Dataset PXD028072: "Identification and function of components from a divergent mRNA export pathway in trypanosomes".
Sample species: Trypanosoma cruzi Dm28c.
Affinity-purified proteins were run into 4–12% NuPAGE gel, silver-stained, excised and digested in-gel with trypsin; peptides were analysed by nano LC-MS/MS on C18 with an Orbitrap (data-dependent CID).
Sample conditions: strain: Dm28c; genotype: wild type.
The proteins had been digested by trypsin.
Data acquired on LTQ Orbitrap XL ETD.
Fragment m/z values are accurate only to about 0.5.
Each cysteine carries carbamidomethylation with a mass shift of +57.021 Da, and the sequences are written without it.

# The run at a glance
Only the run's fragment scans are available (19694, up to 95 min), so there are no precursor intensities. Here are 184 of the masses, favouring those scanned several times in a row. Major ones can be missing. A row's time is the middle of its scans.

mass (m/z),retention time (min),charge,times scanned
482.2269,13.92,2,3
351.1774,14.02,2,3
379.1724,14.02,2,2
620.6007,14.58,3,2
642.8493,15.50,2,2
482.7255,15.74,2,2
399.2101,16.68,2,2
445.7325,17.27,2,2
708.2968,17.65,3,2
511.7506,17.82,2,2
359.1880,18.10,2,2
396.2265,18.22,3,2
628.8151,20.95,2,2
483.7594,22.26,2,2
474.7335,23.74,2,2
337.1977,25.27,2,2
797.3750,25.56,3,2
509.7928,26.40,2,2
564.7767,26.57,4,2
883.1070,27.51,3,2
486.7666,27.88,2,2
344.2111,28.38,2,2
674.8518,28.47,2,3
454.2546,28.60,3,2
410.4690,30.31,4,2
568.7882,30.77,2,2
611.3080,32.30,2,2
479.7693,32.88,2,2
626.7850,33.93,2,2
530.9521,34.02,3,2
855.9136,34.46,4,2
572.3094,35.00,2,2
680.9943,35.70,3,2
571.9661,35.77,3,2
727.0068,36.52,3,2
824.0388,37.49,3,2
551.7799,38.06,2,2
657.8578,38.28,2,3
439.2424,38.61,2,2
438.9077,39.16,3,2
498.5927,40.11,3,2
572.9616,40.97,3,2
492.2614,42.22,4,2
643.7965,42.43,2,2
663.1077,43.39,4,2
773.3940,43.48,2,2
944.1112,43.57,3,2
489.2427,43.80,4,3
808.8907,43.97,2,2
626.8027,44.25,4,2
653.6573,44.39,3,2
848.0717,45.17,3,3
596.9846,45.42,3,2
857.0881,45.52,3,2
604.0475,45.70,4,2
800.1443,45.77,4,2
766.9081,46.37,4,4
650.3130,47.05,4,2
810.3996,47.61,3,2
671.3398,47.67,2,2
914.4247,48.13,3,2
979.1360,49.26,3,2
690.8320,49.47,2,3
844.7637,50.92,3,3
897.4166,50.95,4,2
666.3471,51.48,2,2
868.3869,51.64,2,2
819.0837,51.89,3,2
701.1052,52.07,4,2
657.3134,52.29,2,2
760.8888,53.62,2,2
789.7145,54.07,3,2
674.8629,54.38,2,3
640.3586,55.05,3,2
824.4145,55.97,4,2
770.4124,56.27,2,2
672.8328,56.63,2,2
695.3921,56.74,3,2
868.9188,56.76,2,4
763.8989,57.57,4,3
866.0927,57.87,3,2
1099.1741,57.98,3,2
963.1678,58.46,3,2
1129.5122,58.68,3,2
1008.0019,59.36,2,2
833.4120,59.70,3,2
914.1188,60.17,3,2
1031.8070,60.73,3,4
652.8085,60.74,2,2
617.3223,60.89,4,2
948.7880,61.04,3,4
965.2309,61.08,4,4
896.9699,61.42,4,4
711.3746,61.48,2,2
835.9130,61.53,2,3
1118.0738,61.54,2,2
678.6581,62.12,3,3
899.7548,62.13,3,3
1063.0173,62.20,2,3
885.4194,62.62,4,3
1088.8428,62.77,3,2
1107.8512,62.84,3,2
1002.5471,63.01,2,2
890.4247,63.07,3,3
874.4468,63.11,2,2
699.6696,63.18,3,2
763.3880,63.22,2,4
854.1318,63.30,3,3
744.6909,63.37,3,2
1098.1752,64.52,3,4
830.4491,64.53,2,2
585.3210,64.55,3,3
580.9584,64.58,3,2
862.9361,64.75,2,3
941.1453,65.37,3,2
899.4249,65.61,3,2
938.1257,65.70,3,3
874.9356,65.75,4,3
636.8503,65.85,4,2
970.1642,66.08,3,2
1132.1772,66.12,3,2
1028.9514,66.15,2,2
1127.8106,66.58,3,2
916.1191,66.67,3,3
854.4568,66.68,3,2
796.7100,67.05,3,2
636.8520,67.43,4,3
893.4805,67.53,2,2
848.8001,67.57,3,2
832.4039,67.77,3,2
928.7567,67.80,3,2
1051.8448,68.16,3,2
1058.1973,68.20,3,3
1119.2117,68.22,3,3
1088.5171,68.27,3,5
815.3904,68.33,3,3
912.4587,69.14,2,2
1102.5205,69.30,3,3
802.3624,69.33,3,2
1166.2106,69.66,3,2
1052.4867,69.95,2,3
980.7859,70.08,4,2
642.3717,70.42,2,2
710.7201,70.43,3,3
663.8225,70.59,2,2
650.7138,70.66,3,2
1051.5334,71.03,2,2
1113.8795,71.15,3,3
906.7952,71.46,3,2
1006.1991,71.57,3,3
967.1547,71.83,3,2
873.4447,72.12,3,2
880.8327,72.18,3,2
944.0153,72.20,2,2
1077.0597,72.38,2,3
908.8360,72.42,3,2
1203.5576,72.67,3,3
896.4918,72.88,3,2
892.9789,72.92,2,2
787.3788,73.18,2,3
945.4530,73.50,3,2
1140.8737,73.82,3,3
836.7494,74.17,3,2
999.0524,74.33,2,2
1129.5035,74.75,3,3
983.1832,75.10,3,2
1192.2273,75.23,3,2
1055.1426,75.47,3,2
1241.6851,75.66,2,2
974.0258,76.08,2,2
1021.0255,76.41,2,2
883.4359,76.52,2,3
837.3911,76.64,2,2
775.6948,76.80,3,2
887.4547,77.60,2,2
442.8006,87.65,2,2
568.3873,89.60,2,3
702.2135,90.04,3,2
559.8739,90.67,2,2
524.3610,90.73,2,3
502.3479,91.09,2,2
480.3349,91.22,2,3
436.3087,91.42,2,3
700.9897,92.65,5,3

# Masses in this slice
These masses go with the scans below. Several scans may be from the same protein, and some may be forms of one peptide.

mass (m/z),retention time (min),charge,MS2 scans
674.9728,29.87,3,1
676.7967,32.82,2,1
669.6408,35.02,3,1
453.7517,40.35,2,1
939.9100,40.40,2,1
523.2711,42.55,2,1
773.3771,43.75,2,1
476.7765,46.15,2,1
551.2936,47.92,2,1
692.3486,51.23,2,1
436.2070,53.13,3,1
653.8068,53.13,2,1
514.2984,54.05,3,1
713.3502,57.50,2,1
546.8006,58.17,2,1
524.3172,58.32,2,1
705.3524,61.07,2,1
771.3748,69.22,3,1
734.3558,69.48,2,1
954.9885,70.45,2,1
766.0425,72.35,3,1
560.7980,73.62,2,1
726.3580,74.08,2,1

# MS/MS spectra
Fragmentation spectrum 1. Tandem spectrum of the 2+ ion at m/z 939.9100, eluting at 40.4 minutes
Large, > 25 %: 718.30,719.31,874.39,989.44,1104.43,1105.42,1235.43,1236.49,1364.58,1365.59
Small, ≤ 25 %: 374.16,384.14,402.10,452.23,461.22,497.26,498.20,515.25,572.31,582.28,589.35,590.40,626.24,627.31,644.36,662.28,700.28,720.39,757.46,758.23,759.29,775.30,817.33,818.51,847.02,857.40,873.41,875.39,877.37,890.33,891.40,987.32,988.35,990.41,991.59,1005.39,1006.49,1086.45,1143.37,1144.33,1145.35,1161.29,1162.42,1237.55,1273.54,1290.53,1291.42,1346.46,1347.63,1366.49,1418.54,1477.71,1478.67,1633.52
Proposed sequence: ADNTIEMDDGVEQSGAAR
Confidence: confident
Competing matches: none
From: Putative retrotransposon hot spot (RHS) protein (C4B63_403g6, A0A2V2UFS7)
Fragment assignments: 374.16 = y4, 461.22 = y5, 589.35 = y6, 718.30 = y7, 817.33 = y8, 874.39 = y9, 989.44 = y10, 1104.43 = y11, 1235.43 = y12, 1364.58 = y13, 1477.71 = y14, 847.02 = y16²⁺, 402.10 = b4, 515.25 = b5, 644.36 = b6, 775.30 = b7, 890.33 = b8, 1005.39 = b9, 1161.29 = b11, 1290.53 = b12, 1418.54 = b13, 1633.52 = b16, 572.31 = y6-NH3, 700.28 = y7-H2O, 857.40 = y9-NH3, 1086.45 = y11-H2O, 1346.46 = y13-H2O, 384.14 = b4-H2O, 497.26 = b5-H2O, 626.24 = b6-H2O, 627.31 = b6-NH3, 758.23 = b7-NH3, 873.41 = b8-NH3, 987.32 = b9-H2O, 988.35 = b9-NH3, 1143.37 = b11-H2O, 1144.33 = b11-NH3, 1273.54 = b12-NH3, 590.40 = y6 isotope, 719.31 = y7 isotope, 759.29 = b7-NH3 isotope, 818.51 = y8 isotope, 875.39 = y9 isotope, 891.40 = b8 isotope, 990.41 = y10 isotope, 1006.49 = b9 isotope, 1105.42 = y11 isotope, 1145.35 = b11-NH3 isotope, 1162.42 = b11 isotope, 1236.49 = y12 isotope, 1347.63 = y13-H2O isotope, 1365.59 = y13 isotope, 1478.67 = y14 isotope

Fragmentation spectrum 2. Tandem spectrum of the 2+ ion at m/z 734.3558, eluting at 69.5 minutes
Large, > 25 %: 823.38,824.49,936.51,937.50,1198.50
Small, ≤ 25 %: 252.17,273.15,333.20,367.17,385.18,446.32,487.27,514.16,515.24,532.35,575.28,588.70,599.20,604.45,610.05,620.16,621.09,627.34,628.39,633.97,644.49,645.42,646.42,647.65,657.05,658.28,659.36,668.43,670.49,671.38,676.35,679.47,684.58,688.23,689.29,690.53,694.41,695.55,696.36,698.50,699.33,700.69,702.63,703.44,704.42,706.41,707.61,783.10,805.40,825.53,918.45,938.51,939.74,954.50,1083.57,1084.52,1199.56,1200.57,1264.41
Proposed sequence: [+42.0106]-LNDFLTM[+15.9949]ELEGK
Confidence: likely
Competing matches: none
From: Putative retrotransposon hot spot (RHS) protein (C4B63_403g6, A0A2V2UFS7), if the peptide is right
Fragment assignments: 333.20 = y3, 446.32 = y4, 575.28 = y5, 823.38 = y7, 936.51 = y8, 1083.57 = y9, 1198.50 = y10, 657.05 = y11²⁺, 385.18 = b3, 532.35 = b4, 645.42 = b5, 805.40 = y7-H2O, 918.45 = y8-H2O, 252.17 = b2-H2O, 367.17 = b3-H2O, 514.16 = b4-H2O, 515.24 = b4-NH3, 627.34 = b5-H2O, 824.49 = y7 isotope, 937.50 = y8 isotope, 1084.52 = y9 isotope, 1199.56 = y10 isotope

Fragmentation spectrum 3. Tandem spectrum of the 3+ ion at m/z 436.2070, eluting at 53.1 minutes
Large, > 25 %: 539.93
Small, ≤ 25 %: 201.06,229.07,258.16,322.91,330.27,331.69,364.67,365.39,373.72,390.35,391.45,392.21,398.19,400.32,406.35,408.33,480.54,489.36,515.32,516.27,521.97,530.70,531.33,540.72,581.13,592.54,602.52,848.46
Proposed sequence: DLTEWFSSHGK
Confidence: confident
Competing matches: none
From: Putative retrotransposon hot spot (RHS) protein (C4B63_403g6, A0A2V2UFS7)
Fragment assignments: 515.32 = y5, 489.36 = y8²⁺, 539.93 = y9²⁺, 229.07 = b2, 530.70 = y9-H2O²⁺, 201.06 = a2, 516.27 = y5 isotope

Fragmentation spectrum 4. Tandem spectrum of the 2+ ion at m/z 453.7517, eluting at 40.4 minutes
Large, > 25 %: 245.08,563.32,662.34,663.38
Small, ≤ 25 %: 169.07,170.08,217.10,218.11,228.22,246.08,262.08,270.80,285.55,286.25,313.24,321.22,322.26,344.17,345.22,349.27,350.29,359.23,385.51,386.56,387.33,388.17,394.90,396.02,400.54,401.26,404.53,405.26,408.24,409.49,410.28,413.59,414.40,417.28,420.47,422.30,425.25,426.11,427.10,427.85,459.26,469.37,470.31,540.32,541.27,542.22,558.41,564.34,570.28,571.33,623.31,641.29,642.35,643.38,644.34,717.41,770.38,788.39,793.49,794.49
Proposed sequence: LMVLTSDK
Confidence: confident
Competing matches: none
From: Putative retrotransposon hot spot (RHS) protein (C4B63_403g6, A0A2V2UFS7)
Fragment assignments: 262.08 = y2, 349.27 = y3, 563.32 = y5, 662.34 = y6, 793.49 = y7, 245.08 = b2, 344.17 = b3, 644.34 = y6-H2O, 540.32 = b5-H2O, 217.10 = a2, 541.27 = b5-H2O isotope, 564.34 = y5 isotope, 663.38 = y6 isotope, 794.49 = y7 isotope

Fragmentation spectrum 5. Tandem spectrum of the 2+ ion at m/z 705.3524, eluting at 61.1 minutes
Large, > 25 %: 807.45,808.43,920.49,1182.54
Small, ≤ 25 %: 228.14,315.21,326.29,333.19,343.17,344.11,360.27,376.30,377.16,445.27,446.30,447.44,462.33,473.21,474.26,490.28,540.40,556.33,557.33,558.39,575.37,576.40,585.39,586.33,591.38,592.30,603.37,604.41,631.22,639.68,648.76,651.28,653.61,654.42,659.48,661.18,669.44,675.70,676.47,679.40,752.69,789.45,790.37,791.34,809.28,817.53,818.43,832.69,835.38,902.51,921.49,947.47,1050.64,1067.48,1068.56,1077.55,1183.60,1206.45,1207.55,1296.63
Proposed sequence: LNDFLTMELEGK
Confidence: confident
Competing matches: none
From: Putative retrotransposon hot spot (RHS) protein (C4B63_403g6, A0A2V2UFS7)
Fragment assignments: 333.19 = y3, 446.30 = y4, 575.37 = y5, 807.45 = y7, 920.49 = y8, 1067.48 = y9, 1182.54 = y10, 1296.63 = y11, 228.14 = b2, 343.17 = b3, 490.28 = b4, 603.37 = b5, 835.38 = b7, 1077.55 = b9, 1206.45 = b10, 557.33 = y5-H2O, 558.39 = y5-NH3, 789.45 = y7-H2O, 902.51 = y8-H2O, 1050.64 = y9-NH3, 326.29 = b3-NH3, 473.21 = b4-NH3, 585.39 = b5-H2O, 586.33 = b5-NH3, 817.53 = b7-H2O, 947.47 = b8-NH3, 462.33 = a4, 447.44 = y4 isotope, 474.26 = b4-NH3 isotope, 576.40 = y5 isotope, 604.41 = b5 isotope, 808.43 = y7 isotope, 921.49 = y8 isotope, 1068.56 = y9 isotope, 1183.60 = y10 isotope, 1207.55 = b10 isotope

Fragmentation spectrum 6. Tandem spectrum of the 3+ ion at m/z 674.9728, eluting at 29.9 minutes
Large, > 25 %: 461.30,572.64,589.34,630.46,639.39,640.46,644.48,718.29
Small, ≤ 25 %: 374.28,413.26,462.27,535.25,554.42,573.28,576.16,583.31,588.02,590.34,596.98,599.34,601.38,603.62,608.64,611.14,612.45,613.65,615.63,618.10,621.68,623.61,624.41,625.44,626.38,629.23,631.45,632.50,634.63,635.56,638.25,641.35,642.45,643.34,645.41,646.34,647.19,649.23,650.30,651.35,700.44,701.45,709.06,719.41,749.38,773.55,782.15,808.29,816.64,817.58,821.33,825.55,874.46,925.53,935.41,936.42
Relative to scan 1, this peptide measures about 144.09 Da heavier. The peaks in common include that scan's y4, y5, y6, y7 and y9.
Proposed sequence: KADNTIEM[+15.9949]DDGVEQSGAAR
Confidence: probable
Competing matches: none
From: Putative retrotransposon hot spot (RHS) protein (C4B63_403g6, A0A2V2UFS7)
Fragment assignments: 374.28 = y4, 461.30 = y5, 589.34 = y6, 718.29 = y7, 874.46 = y9, 643.34 = b6, 782.15 = b14²⁺, 825.55 = b15²⁺, 644.48 = b12-H2O²⁺, 626.38 = y12²⁺ or b6-NH3, 462.27 = y5 isotope, 590.34 = y6 isotope, 719.41 = y7 isotope

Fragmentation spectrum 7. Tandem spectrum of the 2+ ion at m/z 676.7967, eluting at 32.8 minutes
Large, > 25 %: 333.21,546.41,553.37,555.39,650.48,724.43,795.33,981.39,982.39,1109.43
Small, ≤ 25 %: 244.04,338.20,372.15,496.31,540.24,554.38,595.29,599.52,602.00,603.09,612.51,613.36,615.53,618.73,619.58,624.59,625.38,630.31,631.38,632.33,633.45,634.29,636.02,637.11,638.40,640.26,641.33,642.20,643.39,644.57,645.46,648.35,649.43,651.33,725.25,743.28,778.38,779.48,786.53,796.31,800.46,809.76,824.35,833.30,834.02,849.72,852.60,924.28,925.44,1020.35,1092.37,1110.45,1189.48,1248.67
Proposed sequence: NEQGEQNGYWK
Confidence: confident
Competing matches: none
From: Putative retrotransposon hot spot (RHS) protein (C4B63_403g6, A0A2V2UFS7)
Fragment assignments: 333.21 = y2, 496.31 = y3, 553.37 = y4, 795.33 = y6, 924.28 = y7, 981.39 = y8, 1109.43 = y9, 555.39 = y9²⁺, 244.04 = b2, 372.15 = b3, 1020.35 = b9, 546.41 = y9-H2O²⁺, 540.24 = b5-H2O, 1189.48 = b10-NH3, 554.38 = y4 isotope, 796.31 = y6 isotope, 925.44 = y7 isotope, 982.39 = y8 isotope, 1110.45 = y9 isotope

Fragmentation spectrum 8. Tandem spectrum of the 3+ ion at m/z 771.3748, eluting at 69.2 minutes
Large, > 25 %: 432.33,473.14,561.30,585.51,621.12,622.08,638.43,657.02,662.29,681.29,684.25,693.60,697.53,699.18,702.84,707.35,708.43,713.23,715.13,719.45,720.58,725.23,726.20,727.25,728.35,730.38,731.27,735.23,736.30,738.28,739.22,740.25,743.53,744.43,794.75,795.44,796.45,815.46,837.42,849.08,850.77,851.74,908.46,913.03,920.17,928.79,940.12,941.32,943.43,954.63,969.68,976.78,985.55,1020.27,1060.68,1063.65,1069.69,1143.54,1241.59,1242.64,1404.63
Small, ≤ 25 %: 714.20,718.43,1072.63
Proposed sequence: DAGVLGEIQATDAYLSM[+15.9949]EGTVR
Confidence: confident
Competing matches: none
From: Putative retrotransposon hot spot (RHS) protein (C4B63_403g6, A0A2V2UFS7)
Fragment assignments: 432.33 = y4, 561.30 = y5, 708.43 = y6, 795.44 = y7, 908.46 = y8, 985.55 = y18²⁺, 1063.65 = y20²⁺, 954.63 = b10, 1241.59 = b13, 1404.63 = b14, 702.84 = b14²⁺, 941.32 = b18²⁺, 969.68 = b19²⁺, 1020.27 = b20²⁺, 1069.69 = b21²⁺, 796.45 = y7 isotope, 1242.64 = b13 isotope

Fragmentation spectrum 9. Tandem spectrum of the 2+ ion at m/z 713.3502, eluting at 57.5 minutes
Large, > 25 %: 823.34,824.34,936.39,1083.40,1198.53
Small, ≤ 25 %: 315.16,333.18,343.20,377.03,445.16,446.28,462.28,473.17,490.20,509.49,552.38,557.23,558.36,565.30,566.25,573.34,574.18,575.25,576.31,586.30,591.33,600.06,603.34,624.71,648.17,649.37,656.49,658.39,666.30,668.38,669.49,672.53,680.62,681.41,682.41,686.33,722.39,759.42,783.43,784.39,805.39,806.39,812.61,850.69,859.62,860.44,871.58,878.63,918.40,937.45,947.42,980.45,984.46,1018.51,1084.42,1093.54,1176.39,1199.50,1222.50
Compared with scan 5, this peptide measures about 16.00 Da heavier. The peaks in common include scan 5's b3, b4, b5, y3 and y5. Moved by the same mass: scan 5's b9 to 1093.54, b10 to 1222.50, y7 to 823.34, y8 to 936.39, y9 to 1083.40.
Proposed sequence: LNDFLTM[+15.9949]ELEGK
Confidence: confident
Competing matches: none
From: Putative retrotransposon hot spot (RHS) protein (C4B63_403g6, A0A2V2UFS7)
Fragment assignments: 333.18 = y3, 575.25 = y5, 722.39 = y6, 823.34 = y7, 936.39 = y8, 1083.40 = y9, 1198.53 = y10, 600.06 = y10²⁺, 343.20 = b3, 490.20 = b4, 603.34 = b5, 980.45 = b8, 1093.54 = b9, 1222.50 = b10, 557.23 = y5-H2O, 805.39 = y7-H2O, 918.40 = y8-H2O, 473.17 = b4-NH3, 586.30 = b5-NH3, 686.33 = b6-H2O, 462.28 = a4, 315.16 = a3 or y3-H2O, 576.31 = y5 isotope, 824.34 = y7 isotope, 937.45 = y8 isotope, 1084.42 = y9 isotope, 1199.50 = y10 isotope

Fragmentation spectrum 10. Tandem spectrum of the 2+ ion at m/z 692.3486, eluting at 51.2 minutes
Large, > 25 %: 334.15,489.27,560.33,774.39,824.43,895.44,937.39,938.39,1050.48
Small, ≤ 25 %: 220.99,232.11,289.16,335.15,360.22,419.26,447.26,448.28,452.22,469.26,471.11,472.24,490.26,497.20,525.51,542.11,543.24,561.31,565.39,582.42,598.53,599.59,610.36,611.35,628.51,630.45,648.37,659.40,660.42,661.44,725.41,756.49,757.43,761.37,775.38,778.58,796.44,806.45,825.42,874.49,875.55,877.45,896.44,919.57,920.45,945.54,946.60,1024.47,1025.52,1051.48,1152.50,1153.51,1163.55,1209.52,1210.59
Proposed sequence: GYIIYDVAEQGR
Confidence: confident
Competing matches: none
From: Putative retrotransposon hot spot (RHS) protein (C4B63_403g6, A0A2V2UFS7)
Fragment assignments: 232.11 = y2, 360.22 = y3, 489.27 = y4, 560.33 = y5, 659.40 = y6, 774.39 = y7, 937.39 = y8, 469.26 = y8²⁺, 1050.48 = y9, 1163.55 = y10, 220.99 = b2, 334.15 = b3, 447.26 = b4, 610.36 = b5, 725.41 = b6, 824.43 = b7, 895.44 = b8, 1024.47 = b9, 1152.50 = b10, 1209.52 = b11, 472.24 = y4-NH3, 756.49 = y7-H2O, 806.45 = b7-H2O, 877.45 = b8-H2O, 419.26 = a4, 796.44 = a7, 582.42 = y10²⁺ or a5, 448.28 = b4 isotope, 490.26 = y4 isotope, 561.31 = y5 isotope, 611.35 = b5 isotope, 660.42 = y6 isotope, 775.38 = y7 isotope, 825.42 = b7 isotope, 896.44 = b8 isotope, 938.39 = y8 isotope, 1025.52 = b9 isotope, 1051.48 = y9 isotope, 1153.51 = b10 isotope, 1210.59 = b11 isotope

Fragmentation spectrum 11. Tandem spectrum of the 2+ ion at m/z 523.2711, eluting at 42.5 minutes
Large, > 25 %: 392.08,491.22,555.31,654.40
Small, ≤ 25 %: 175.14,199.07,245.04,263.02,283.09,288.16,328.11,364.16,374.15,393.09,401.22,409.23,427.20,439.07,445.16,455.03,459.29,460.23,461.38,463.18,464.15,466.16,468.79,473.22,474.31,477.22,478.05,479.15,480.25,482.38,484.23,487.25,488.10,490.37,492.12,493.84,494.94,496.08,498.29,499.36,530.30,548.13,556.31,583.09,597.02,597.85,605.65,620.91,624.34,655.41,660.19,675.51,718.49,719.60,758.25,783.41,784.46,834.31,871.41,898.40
Proposed sequence: M[+15.9949]DEVGPILR
Confidence: probable
Competing matches: M[+15.9949]DEVGPLLR (unlikely)
I/L variants: identical fragment masses.
From: Putative retrotransposon hot spot (RHS) protein (C4B63_403g6, A0A2V2UFS7)
Fragment assignments under the best match: 175.14 = y1, 288.16 = y2, 401.22 = y3, 498.29 = y4, 555.31 = y5, 654.40 = y6, 783.41 = y7, 898.40 = y8, 263.02 = b2, 392.08 = b3, 491.22 = b4, 548.13 = b5, 758.25 = b7, 871.41 = b8, 245.04 = b2-H2O, 374.15 = b3-H2O, 473.22 = b4-H2O, 364.16 = a3, 463.18 = a4, 393.09 = b3 isotope, 492.12 = b4 isotope, 499.36 = y4 isotope, 556.31 = y5 isotope, 655.41 = y6 isotope, 784.46 = y7 isotope

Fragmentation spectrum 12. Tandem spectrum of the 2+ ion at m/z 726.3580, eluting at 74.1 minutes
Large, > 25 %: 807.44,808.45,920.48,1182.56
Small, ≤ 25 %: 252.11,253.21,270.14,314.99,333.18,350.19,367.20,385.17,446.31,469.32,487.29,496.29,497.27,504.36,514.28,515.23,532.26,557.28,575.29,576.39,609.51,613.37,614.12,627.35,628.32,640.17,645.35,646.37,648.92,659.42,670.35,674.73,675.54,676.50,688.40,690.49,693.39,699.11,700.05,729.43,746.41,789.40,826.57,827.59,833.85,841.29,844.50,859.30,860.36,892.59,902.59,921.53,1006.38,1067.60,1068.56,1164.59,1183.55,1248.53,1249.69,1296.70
Compared with scan 5, the neutral mass is about 42.01 Da heavier. The peaks in common include scan 5's y3, y4, y5, y7, y8, y9, y10 and y11. Moved by the same mass: scan 5's b2 to 270.14, b3 to 385.17, b4 to 532.26, b5 to 645.35, b10 to 1248.53.
Proposed sequence: [+42.0106]-LNDFLTMELEGK
Confidence: likely
Competing matches: none
From: Putative retrotransposon hot spot (RHS) protein (C4B63_403g6, A0A2V2UFS7), if the peptide is right
Fragment assignments: 333.18 = y3, 446.31 = y4, 575.29 = y5, 807.44 = y7, 920.48 = y8, 1067.60 = y9, 1182.56 = y10, 1296.70 = y11, 648.92 = y11²⁺, 270.14 = b2, 385.17 = b3, 532.26 = b4, 645.35 = b5, 746.41 = b6, 1006.38 = b8, 1248.53 = b10, 557.28 = y5-H2O, 688.40 = y6-H2O, 789.40 = y7-H2O, 1164.59 = y10-H2O, 252.11 = b2-H2O, 367.20 = b3-H2O, 514.28 = b4-H2O, 515.23 = b4-NH3, 627.35 = b5-H2O, 628.32 = b5-NH3, 729.43 = b6-NH3, 576.39 = y5 isotope, 646.37 = b5 isotope, 808.45 = y7 isotope, 921.53 = y8 isotope, 1068.56 = y9 isotope, 1183.55 = y10 isotope, 1249.69 = b10 isotope

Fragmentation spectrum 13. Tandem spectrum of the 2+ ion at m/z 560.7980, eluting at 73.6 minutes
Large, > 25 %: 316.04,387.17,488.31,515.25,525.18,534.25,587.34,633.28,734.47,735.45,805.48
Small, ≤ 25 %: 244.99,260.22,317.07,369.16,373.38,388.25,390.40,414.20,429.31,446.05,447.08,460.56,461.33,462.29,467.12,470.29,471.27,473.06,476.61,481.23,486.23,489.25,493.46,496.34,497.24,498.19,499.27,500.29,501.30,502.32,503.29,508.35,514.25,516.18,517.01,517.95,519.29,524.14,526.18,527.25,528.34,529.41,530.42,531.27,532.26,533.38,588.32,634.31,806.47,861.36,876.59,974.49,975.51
Proposed sequence: [+27.9949]-SEAAFVDLLK
Confidence: possible
Competing matches: S[+27.9949]EAAFVDLLK (unlikely)
The fragments leave the site open.
From: Putative retrotransposon hot spot (RHS) protein (C4B63_403g6, A0A2V2UFS7)
Fragment assignments under the best match: 260.22 = y2, 373.38 = y3, 488.31 = y4, 587.34 = y5, 734.47 = y6, 805.48 = y7, 876.59 = y8, 244.99 = b2, 316.04 = b3, 387.17 = b4, 534.25 = b5, 633.28 = b6, 861.36 = b8, 974.49 = b9, 470.29 = y4-H2O, 471.27 = y4-NH3, 369.16 = b4-H2O, 388.25 = b4 isotope, 489.25 = y4 isotope, 588.32 = y5 isotope, 634.31 = b6 isotope, 735.45 = y6 isotope, 806.47 = y7 isotope, 975.51 = b9 isotope

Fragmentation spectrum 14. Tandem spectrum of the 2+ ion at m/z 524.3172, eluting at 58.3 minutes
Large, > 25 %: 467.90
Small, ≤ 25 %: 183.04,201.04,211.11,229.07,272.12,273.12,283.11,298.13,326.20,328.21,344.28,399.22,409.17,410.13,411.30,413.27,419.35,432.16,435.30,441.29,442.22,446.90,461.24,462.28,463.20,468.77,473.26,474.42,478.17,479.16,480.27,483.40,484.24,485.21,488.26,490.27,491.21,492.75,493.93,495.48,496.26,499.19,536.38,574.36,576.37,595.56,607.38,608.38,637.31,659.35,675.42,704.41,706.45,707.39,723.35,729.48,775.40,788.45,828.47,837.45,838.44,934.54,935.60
Proposed sequence: LPMVAYIIK
Confidence: confident
Competing matches: none
From: Putative retrotransposon hot spot (RHS) protein (C4B63_403g6, A0A2V2UFS7)
Fragment assignments: 536.38 = y4, 607.38 = y5, 706.45 = y6, 837.45 = y7, 419.35 = y7²⁺, 934.54 = y8, 467.90 = y8²⁺, 211.11 = b2, 441.29 = b4, 788.45 = b7, 413.27 = a4, 608.38 = y5 isotope, 707.39 = y6 isotope, 838.44 = y7 isotope, 935.60 = y8 isotope

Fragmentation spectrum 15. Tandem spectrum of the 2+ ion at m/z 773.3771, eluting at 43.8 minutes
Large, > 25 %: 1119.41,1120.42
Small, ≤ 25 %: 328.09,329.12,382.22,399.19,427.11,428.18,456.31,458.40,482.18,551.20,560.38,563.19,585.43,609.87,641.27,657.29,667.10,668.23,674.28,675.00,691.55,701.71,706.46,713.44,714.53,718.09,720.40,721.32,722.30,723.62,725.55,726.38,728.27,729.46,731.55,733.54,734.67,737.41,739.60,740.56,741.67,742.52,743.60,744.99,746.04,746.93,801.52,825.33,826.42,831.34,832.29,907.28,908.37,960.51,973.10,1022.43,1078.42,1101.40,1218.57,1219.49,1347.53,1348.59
Proposed sequence: VVEVPDGEGTGMEVK
Confidence: confident
Competing matches: none
From: Putative retrotransposon hot spot (RHS) protein (C4B63_403g6, A0A2V2UFS7)
Fragment assignments: 563.19 = y5, 721.32 = y7, 907.28 = y9, 1119.41 = y11, 560.38 = y11²⁺, 1218.57 = y12, 609.87 = y12²⁺, 1347.53 = y13, 674.28 = y13²⁺, 328.09 = b3, 427.11 = b4, 825.33 = b8, 1101.40 = y11-H2O, 399.19 = a4, 428.18 = b4 isotope, 722.30 = y7 isotope, 908.37 = y9 isotope, 1120.42 = y11 isotope, 1219.49 = y12 isotope, 1348.59 = y13 isotope

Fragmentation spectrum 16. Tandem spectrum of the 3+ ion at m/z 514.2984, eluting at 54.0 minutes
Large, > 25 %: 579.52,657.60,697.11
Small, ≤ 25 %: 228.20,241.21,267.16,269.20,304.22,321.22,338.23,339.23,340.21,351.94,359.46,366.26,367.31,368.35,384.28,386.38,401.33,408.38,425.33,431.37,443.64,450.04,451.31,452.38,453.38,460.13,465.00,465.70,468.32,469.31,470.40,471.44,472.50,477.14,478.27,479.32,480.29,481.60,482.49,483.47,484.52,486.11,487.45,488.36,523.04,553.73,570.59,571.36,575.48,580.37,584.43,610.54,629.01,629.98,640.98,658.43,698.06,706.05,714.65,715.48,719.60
Proposed sequence: LNGVLTQLLREER
Confidence: probable
Competing matches: LNGVLTQILREER (unlikely)
I/L variants: identical fragment masses.
From: Putative retrotransposon hot spot (RHS) protein (C4B63_403g6, A0A2V2UFS7)
Fragment assignments under the best match: 304.22 = y2, 523.04 = y8²⁺, 579.52 = y9²⁺, 629.01 = y10²⁺, 657.60 = y11²⁺, 714.65 = y12²⁺, 228.20 = b2, 384.28 = b4

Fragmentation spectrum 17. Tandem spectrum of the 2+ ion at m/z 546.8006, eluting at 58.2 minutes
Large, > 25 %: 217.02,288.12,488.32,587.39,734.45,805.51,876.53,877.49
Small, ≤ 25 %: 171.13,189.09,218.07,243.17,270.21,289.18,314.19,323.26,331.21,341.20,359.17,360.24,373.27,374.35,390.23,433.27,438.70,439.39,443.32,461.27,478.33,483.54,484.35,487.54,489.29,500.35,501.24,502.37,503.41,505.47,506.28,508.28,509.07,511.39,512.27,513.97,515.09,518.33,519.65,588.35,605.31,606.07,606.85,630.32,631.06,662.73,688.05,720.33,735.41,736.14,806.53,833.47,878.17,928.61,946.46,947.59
Proposed sequence: SEAAFVDLLK
Confidence: confident
Competing matches: none
From: Putative retrotransposon hot spot (RHS) protein (C4B63_403g6, A0A2V2UFS7)
Fragment assignments: 373.27 = y3, 488.32 = y4, 587.39 = y5, 734.45 = y6, 805.51 = y7, 876.53 = y8, 217.02 = b2, 288.12 = b3, 359.17 = b4, 506.28 = b5, 605.31 = b6, 720.33 = b7, 833.47 = b8, 946.46 = b9, 270.21 = b3-H2O, 341.20 = b4-H2O, 928.61 = b9-H2O, 189.09 = a2, 331.21 = a4, 478.33 = a5, 360.24 = b4 isotope, 489.29 = y4 isotope, 588.35 = y5 isotope, 735.41 = y6 isotope, 806.53 = y7 isotope, 877.49 = y8 isotope, 947.59 = b9 isotope

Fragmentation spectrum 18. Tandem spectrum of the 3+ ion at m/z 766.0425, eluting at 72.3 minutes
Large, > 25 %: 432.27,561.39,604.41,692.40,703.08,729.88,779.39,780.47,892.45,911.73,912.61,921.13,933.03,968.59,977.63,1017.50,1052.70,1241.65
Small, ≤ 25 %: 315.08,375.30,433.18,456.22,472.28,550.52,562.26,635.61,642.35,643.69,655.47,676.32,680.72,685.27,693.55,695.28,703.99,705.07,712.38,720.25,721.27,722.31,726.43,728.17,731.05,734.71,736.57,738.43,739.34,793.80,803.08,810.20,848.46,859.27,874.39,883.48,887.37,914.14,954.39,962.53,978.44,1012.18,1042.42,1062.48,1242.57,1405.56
Compared with scan 8, this peptide measures about 16.00 Da lighter. The peaks in common include scan 8's b10, b14²⁺, y4 and y5. Moved by the same mass, divided by the ion's charge: scan 8's b18²⁺ to 933.03, b20²⁺ to 1012.18, y6 to 692.40, y7 to 779.39, y8 to 892.45.
Proposed sequence: DAGVLGEIQATDAYLSMEGTVR
Confidence: confident
Competing matches: none
From: Putative retrotransposon hot spot (RHS) protein (C4B63_403g6, A0A2V2UFS7)
Fragment assignments: 375.30 = y3, 432.27 = y4, 561.39 = y5, 692.40 = y6, 779.39 = y7, 892.45 = y8, 921.13 = y17²⁺, 977.63 = y18²⁺, 456.22 = b5, 642.35 = b7, 883.48 = b9, 954.39 = b10, 703.08 = b14²⁺, 803.08 = b16²⁺, 933.03 = b18²⁺, 1012.18 = b20²⁺, 1052.70 = b21-H2O²⁺, 1241.65 = y11 or b13, 433.18 = y4 isotope, 562.26 = y5 isotope, 693.55 = y6 isotope, 780.47 = y7 isotope

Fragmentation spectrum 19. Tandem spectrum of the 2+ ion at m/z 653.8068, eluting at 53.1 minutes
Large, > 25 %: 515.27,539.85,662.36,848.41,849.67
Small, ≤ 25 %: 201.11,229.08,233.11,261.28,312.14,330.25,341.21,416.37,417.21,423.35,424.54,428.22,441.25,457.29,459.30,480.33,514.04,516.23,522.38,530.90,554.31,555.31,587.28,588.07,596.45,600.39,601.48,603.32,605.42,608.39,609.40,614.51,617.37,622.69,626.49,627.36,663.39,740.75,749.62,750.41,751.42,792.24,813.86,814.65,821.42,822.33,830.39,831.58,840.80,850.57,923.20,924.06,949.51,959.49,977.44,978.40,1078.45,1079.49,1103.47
Same neutral mass as scan 3, at another charge and at about the same time. Recurring here: scan 3's b2, y5 and y9²⁺.
Proposed sequence: DLTEWFSSHGK
Confidence: confident
Competing matches: none
From: Putative retrotransposon hot spot (RHS) protein (C4B63_403g6, A0A2V2UFS7)
Fragment assignments: 341.21 = y3, 428.22 = y4, 515.27 = y5, 662.36 = y6, 848.41 = y7, 977.44 = y8, 1078.45 = y9, 539.85 = y9²⁺, 596.45 = y10²⁺, 229.08 = b2, 330.25 = b3, 459.30 = b4, 1103.47 = b9, 830.39 = y7-H2O, 959.49 = y8-H2O, 530.90 = y9-H2O²⁺, 312.14 = b3-H2O, 441.25 = b4-H2O, 627.36 = b5-H2O, 201.11 = a2, 516.23 = y5 isotope, 663.39 = y6 isotope, 978.40 = y8 isotope, 1079.49 = y9 isotope

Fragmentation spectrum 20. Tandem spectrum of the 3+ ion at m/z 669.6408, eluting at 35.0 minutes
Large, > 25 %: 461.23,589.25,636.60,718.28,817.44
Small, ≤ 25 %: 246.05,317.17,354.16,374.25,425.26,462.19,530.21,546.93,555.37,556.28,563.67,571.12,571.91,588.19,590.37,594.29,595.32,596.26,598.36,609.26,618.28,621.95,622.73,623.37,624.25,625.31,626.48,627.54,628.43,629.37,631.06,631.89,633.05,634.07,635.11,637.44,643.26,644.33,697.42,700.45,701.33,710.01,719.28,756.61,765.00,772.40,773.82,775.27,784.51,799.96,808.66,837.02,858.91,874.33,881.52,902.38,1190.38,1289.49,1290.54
Compared with scan 6, the neutral mass is about 16.00 Da lighter. Shared peaks include scan 6's b6, y4, y5, y6, y7 and y9. Shifted by that mass, divided by the ion's charge: scan 6's b14²⁺ to 773.82.
Proposed sequence: KADNTIEMDDGVEQSGAAR
Confidence: confident
Competing matches: none
From: Putative retrotransposon hot spot (RHS) protein (C4B63_403g6, A0A2V2UFS7)
Fragment assignments: 246.05 = y2, 317.17 = y3, 374.25 = y4, 461.23 = y5, 589.25 = y6, 718.28 = y7, 874.33 = y9, 618.28 = y12²⁺, 530.21 = b5, 643.26 = b6, 772.40 = b7, 1190.38 = b11, 1289.49 = b12, 710.01 = b13²⁺, 773.82 = b14²⁺, 881.52 = b17²⁺, 609.26 = y12-H2O²⁺, 625.31 = b6-H2O, 765.00 = b14-H2O²⁺, 636.60 = b12-H2O²⁺ or b12-NH3²⁺, 817.44 = y8 or b15²⁺, 462.19 = y5 isotope, 590.37 = y6 isotope, 644.33 = b6 isotope, 719.28 = y7 isotope, 1290.54 = b12 isotope

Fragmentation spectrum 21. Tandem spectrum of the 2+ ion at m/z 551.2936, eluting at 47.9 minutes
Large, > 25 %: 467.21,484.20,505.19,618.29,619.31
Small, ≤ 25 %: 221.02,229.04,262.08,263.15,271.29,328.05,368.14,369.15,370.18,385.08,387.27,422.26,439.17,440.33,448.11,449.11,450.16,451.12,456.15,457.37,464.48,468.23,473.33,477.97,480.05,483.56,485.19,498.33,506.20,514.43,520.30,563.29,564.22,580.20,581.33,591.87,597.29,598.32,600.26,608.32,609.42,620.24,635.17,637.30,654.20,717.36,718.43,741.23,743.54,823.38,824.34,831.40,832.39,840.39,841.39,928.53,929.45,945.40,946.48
Proposed sequence: GVNNVLGWSR
Confidence: confident
Competing matches: none
From: Putative retrotransposon hot spot (RHS) protein (C4B63_403g6, A0A2V2UFS7)
Fragment assignments: 262.08 = y2, 448.11 = y3, 505.19 = y4, 618.29 = y5, 717.36 = y6, 831.40 = y7, 945.40 = y8, 473.33 = y8²⁺, 385.08 = b4, 484.20 = b5, 597.29 = b6, 654.20 = b7, 840.39 = b8, 368.14 = b4-NH3, 467.21 = b5-NH3, 580.20 = b6-NH3, 637.30 = b7-NH3, 823.38 = b8-NH3, 449.11 = y3 isotope, 468.23 = b5-NH3 isotope, 485.19 = b5 isotope, 506.20 = y4 isotope, 581.33 = b6-NH3 isotope, 598.32 = b6 isotope, 619.31 = y5 isotope, 718.43 = y6 isotope, 824.34 = b8-NH3 isotope, 841.39 = b8 isotope, 946.48 = y8 isotope

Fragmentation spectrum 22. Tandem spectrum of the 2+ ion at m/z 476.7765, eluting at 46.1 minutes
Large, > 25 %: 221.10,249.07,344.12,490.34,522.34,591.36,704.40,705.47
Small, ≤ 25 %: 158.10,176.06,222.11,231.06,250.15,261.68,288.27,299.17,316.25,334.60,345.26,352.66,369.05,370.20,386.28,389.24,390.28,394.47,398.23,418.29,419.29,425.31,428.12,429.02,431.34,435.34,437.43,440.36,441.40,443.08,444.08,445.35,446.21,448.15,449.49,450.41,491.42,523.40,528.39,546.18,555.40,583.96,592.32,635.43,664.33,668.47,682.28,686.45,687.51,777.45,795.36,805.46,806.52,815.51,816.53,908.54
Proposed sequence: FTLTTTIR
Confidence: confident
Competing matches: none
From: Putative retrotransposon hot spot (RHS) protein (C4B63_403g6, A0A2V2UFS7)
Fragment assignments: 288.27 = y2, 389.24 = y3, 490.34 = y4, 591.36 = y5, 704.40 = y6, 805.46 = y7, 249.07 = b2, 158.10 = y1-NH3, 686.45 = y6-H2O, 231.06 = b2-H2O, 344.12 = b3-H2O, 445.35 = b4-H2O, 221.10 = a2, 390.28 = y3 isotope, 446.21 = b4-H2O isotope, 491.42 = y4 isotope, 592.32 = y5 isotope, 687.51 = y6-H2O isotope, 705.47 = y6 isotope, 806.52 = y7 isotope

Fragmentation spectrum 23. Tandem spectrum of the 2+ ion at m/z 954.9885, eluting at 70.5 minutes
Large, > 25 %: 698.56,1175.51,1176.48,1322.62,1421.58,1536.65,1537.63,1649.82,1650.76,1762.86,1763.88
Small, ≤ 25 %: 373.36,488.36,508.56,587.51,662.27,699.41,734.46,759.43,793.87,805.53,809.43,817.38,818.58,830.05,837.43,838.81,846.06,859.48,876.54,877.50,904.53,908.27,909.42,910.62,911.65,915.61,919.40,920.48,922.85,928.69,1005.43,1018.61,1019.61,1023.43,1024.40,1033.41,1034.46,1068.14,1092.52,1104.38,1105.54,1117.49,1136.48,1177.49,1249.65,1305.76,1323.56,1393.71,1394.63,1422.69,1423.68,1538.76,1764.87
Compared with scan 17, this peptide measures about 816.38 Da heavier. Shared peaks include scan 17's y3, y4, y6, y7 and y8. Moved by the same mass: scan 17's b2 to 1033.41 (b9 here), b3 to 1104.38 (b10 here), b4 to 1175.51 (b11 here), b5 to 1322.62 (b12 here), b6 to 1421.58 (b13 here).
Proposed sequence: [-17.0265]-QTVSDFRSEAAFVDLLK
Confidence: confident
Competing matches: none
From: Putative retrotransposon hot spot (RHS) protein (C4B63_403g6, A0A2V2UFS7)
Fragment assignments: 373.36 = y3, 488.36 = y4, 734.46 = y6, 805.53 = y7, 876.54 = y8, 1092.52 = y10, 698.56 = y12²⁺, 817.38 = b7, 904.53 = b8, 1033.41 = b9, 1104.38 = b10, 1175.51 = b11, 1322.62 = b12, 1421.58 = b13, 1536.65 = b14, 1649.82 = b15, 1762.86 = b16, 859.48 = y8-NH3, 1393.71 = a13, 1005.43 = y9 or a9, 877.50 = y8 isotope, 1034.46 = b9 isotope, 1105.54 = b10 isotope, 1176.48 = b11 isotope, 1323.56 = b12 isotope, 1422.69 = b13 isotope, 1537.63 = b14 isotope, 1650.76 = b15 isotope, 1763.88 = b16 isotope

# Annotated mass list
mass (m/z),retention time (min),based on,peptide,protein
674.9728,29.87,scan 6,KADNTIEM[+15.9949]DDGVEQSGAAR,Putative retrotransposon hot spot (RHS) protein (A0A2V2UFS7)
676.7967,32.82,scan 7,NEQGEQNGYWK,Putative retrotransposon hot spot (RHS) protein (A0A2V2UFS7)
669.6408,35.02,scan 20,KADNTIEMDDGVEQSGAAR,Putative retrotransposon hot spot (RHS) protein (A0A2V2UFS7)
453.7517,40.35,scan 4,LMVLTSDK,Putative retrotransposon hot spot (RHS) protein (A0A2V2UFS7)
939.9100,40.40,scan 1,ADNTIEMDDGVEQSGAAR,Putative retrotransposon hot spot (RHS) protein (A0A2V2UFS7)
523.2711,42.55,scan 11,M[+15.9949]DEVGPILR,Putative retrotransposon hot spot (RHS) protein (A0A2V2UFS7)
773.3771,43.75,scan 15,VVEVPDGEGTGMEVK,Putative retrotransposon hot spot (RHS) protein (A0A2V2UFS7)
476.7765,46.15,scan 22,FTLTTTIR,Putative retrotransposon hot spot (RHS) protein (A0A2V2UFS7)
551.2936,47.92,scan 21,GVNNVLGWSR,Putative retrotransposon hot spot (RHS) protein (A0A2V2UFS7)
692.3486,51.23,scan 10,GYIIYDVAEQGR,Putative retrotransposon hot spot (RHS) protein (A0A2V2UFS7)
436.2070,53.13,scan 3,DLTEWFSSHGK,Putative retrotransposon hot spot (RHS) protein (A0A2V2UFS7)
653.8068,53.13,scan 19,DLTEWFSSHGK,Putative retrotransposon hot spot (RHS) protein (A0A2V2UFS7)
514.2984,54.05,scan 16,LNGVLTQLLREER,Putative retrotransposon hot spot (RHS) protein (A0A2V2UFS7)
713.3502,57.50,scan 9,LNDFLTM[+15.9949]ELEGK,Putative retrotransposon hot spot (RHS) protein (A0A2V2UFS7)
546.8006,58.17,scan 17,SEAAFVDLLK,Putative retrotransposon hot spot (RHS) protein (A0A2V2UFS7)
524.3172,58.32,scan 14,LPMVAYIIK,Putative retrotransposon hot spot (RHS) protein (A0A2V2UFS7)
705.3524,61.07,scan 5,LNDFLTMELEGK,Putative retrotransposon hot spot (RHS) protein (A0A2V2UFS7)
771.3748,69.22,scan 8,DAGVLGEIQATDAYLSM[+15.9949]EGTVR,Putative retrotransposon hot spot (RHS) protein (A0A2V2UFS7)
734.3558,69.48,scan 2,[+42.0106]-LNDFLTM[+15.9949]ELEGK (uncertain),"Putative retrotransposon hot spot (RHS) protein (A0A2V2UFS7), if the peptide is right"
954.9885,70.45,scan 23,[-17.0265]-QTVSDFRSEAAFVDLLK,Putative retrotransposon hot spot (RHS) protein (A0A2V2UFS7)
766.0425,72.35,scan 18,DAGVLGEIQATDAYLSMEGTVR,Putative retrotransposon hot spot (RHS) protein (A0A2V2UFS7)
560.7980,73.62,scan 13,[+27.9949]-SEAAFVDLLK (site uncertain),Putative retrotransposon hot spot (RHS) protein (A0A2V2UFS7)
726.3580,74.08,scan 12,[+42.0106]-LNDFLTMELEGK (uncertain),"Putative retrotransposon hot spot (RHS) protein (A0A2V2UFS7), if the peptide is right"

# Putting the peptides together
- Scans 1, 3, 4, 5, 6, 7, 8, 9, 10, 11, 13, 14, 15, 16, 17, 18, 19, 20, 21, 22 and 23: 16 peptides of Putative retrotransposon hot spot (RHS) protein (C4B63_403g6, A0A2V2UFS7). These scans cover residues 172-184, 199-206, 221-232, 256-277, 293-302, 353-367, 379-397, 400-407, 438-448, 486-494, 505-521, 530-541, 597-607 and 613-621 of its 940 residues. Scans 2 and 12 may belong here too.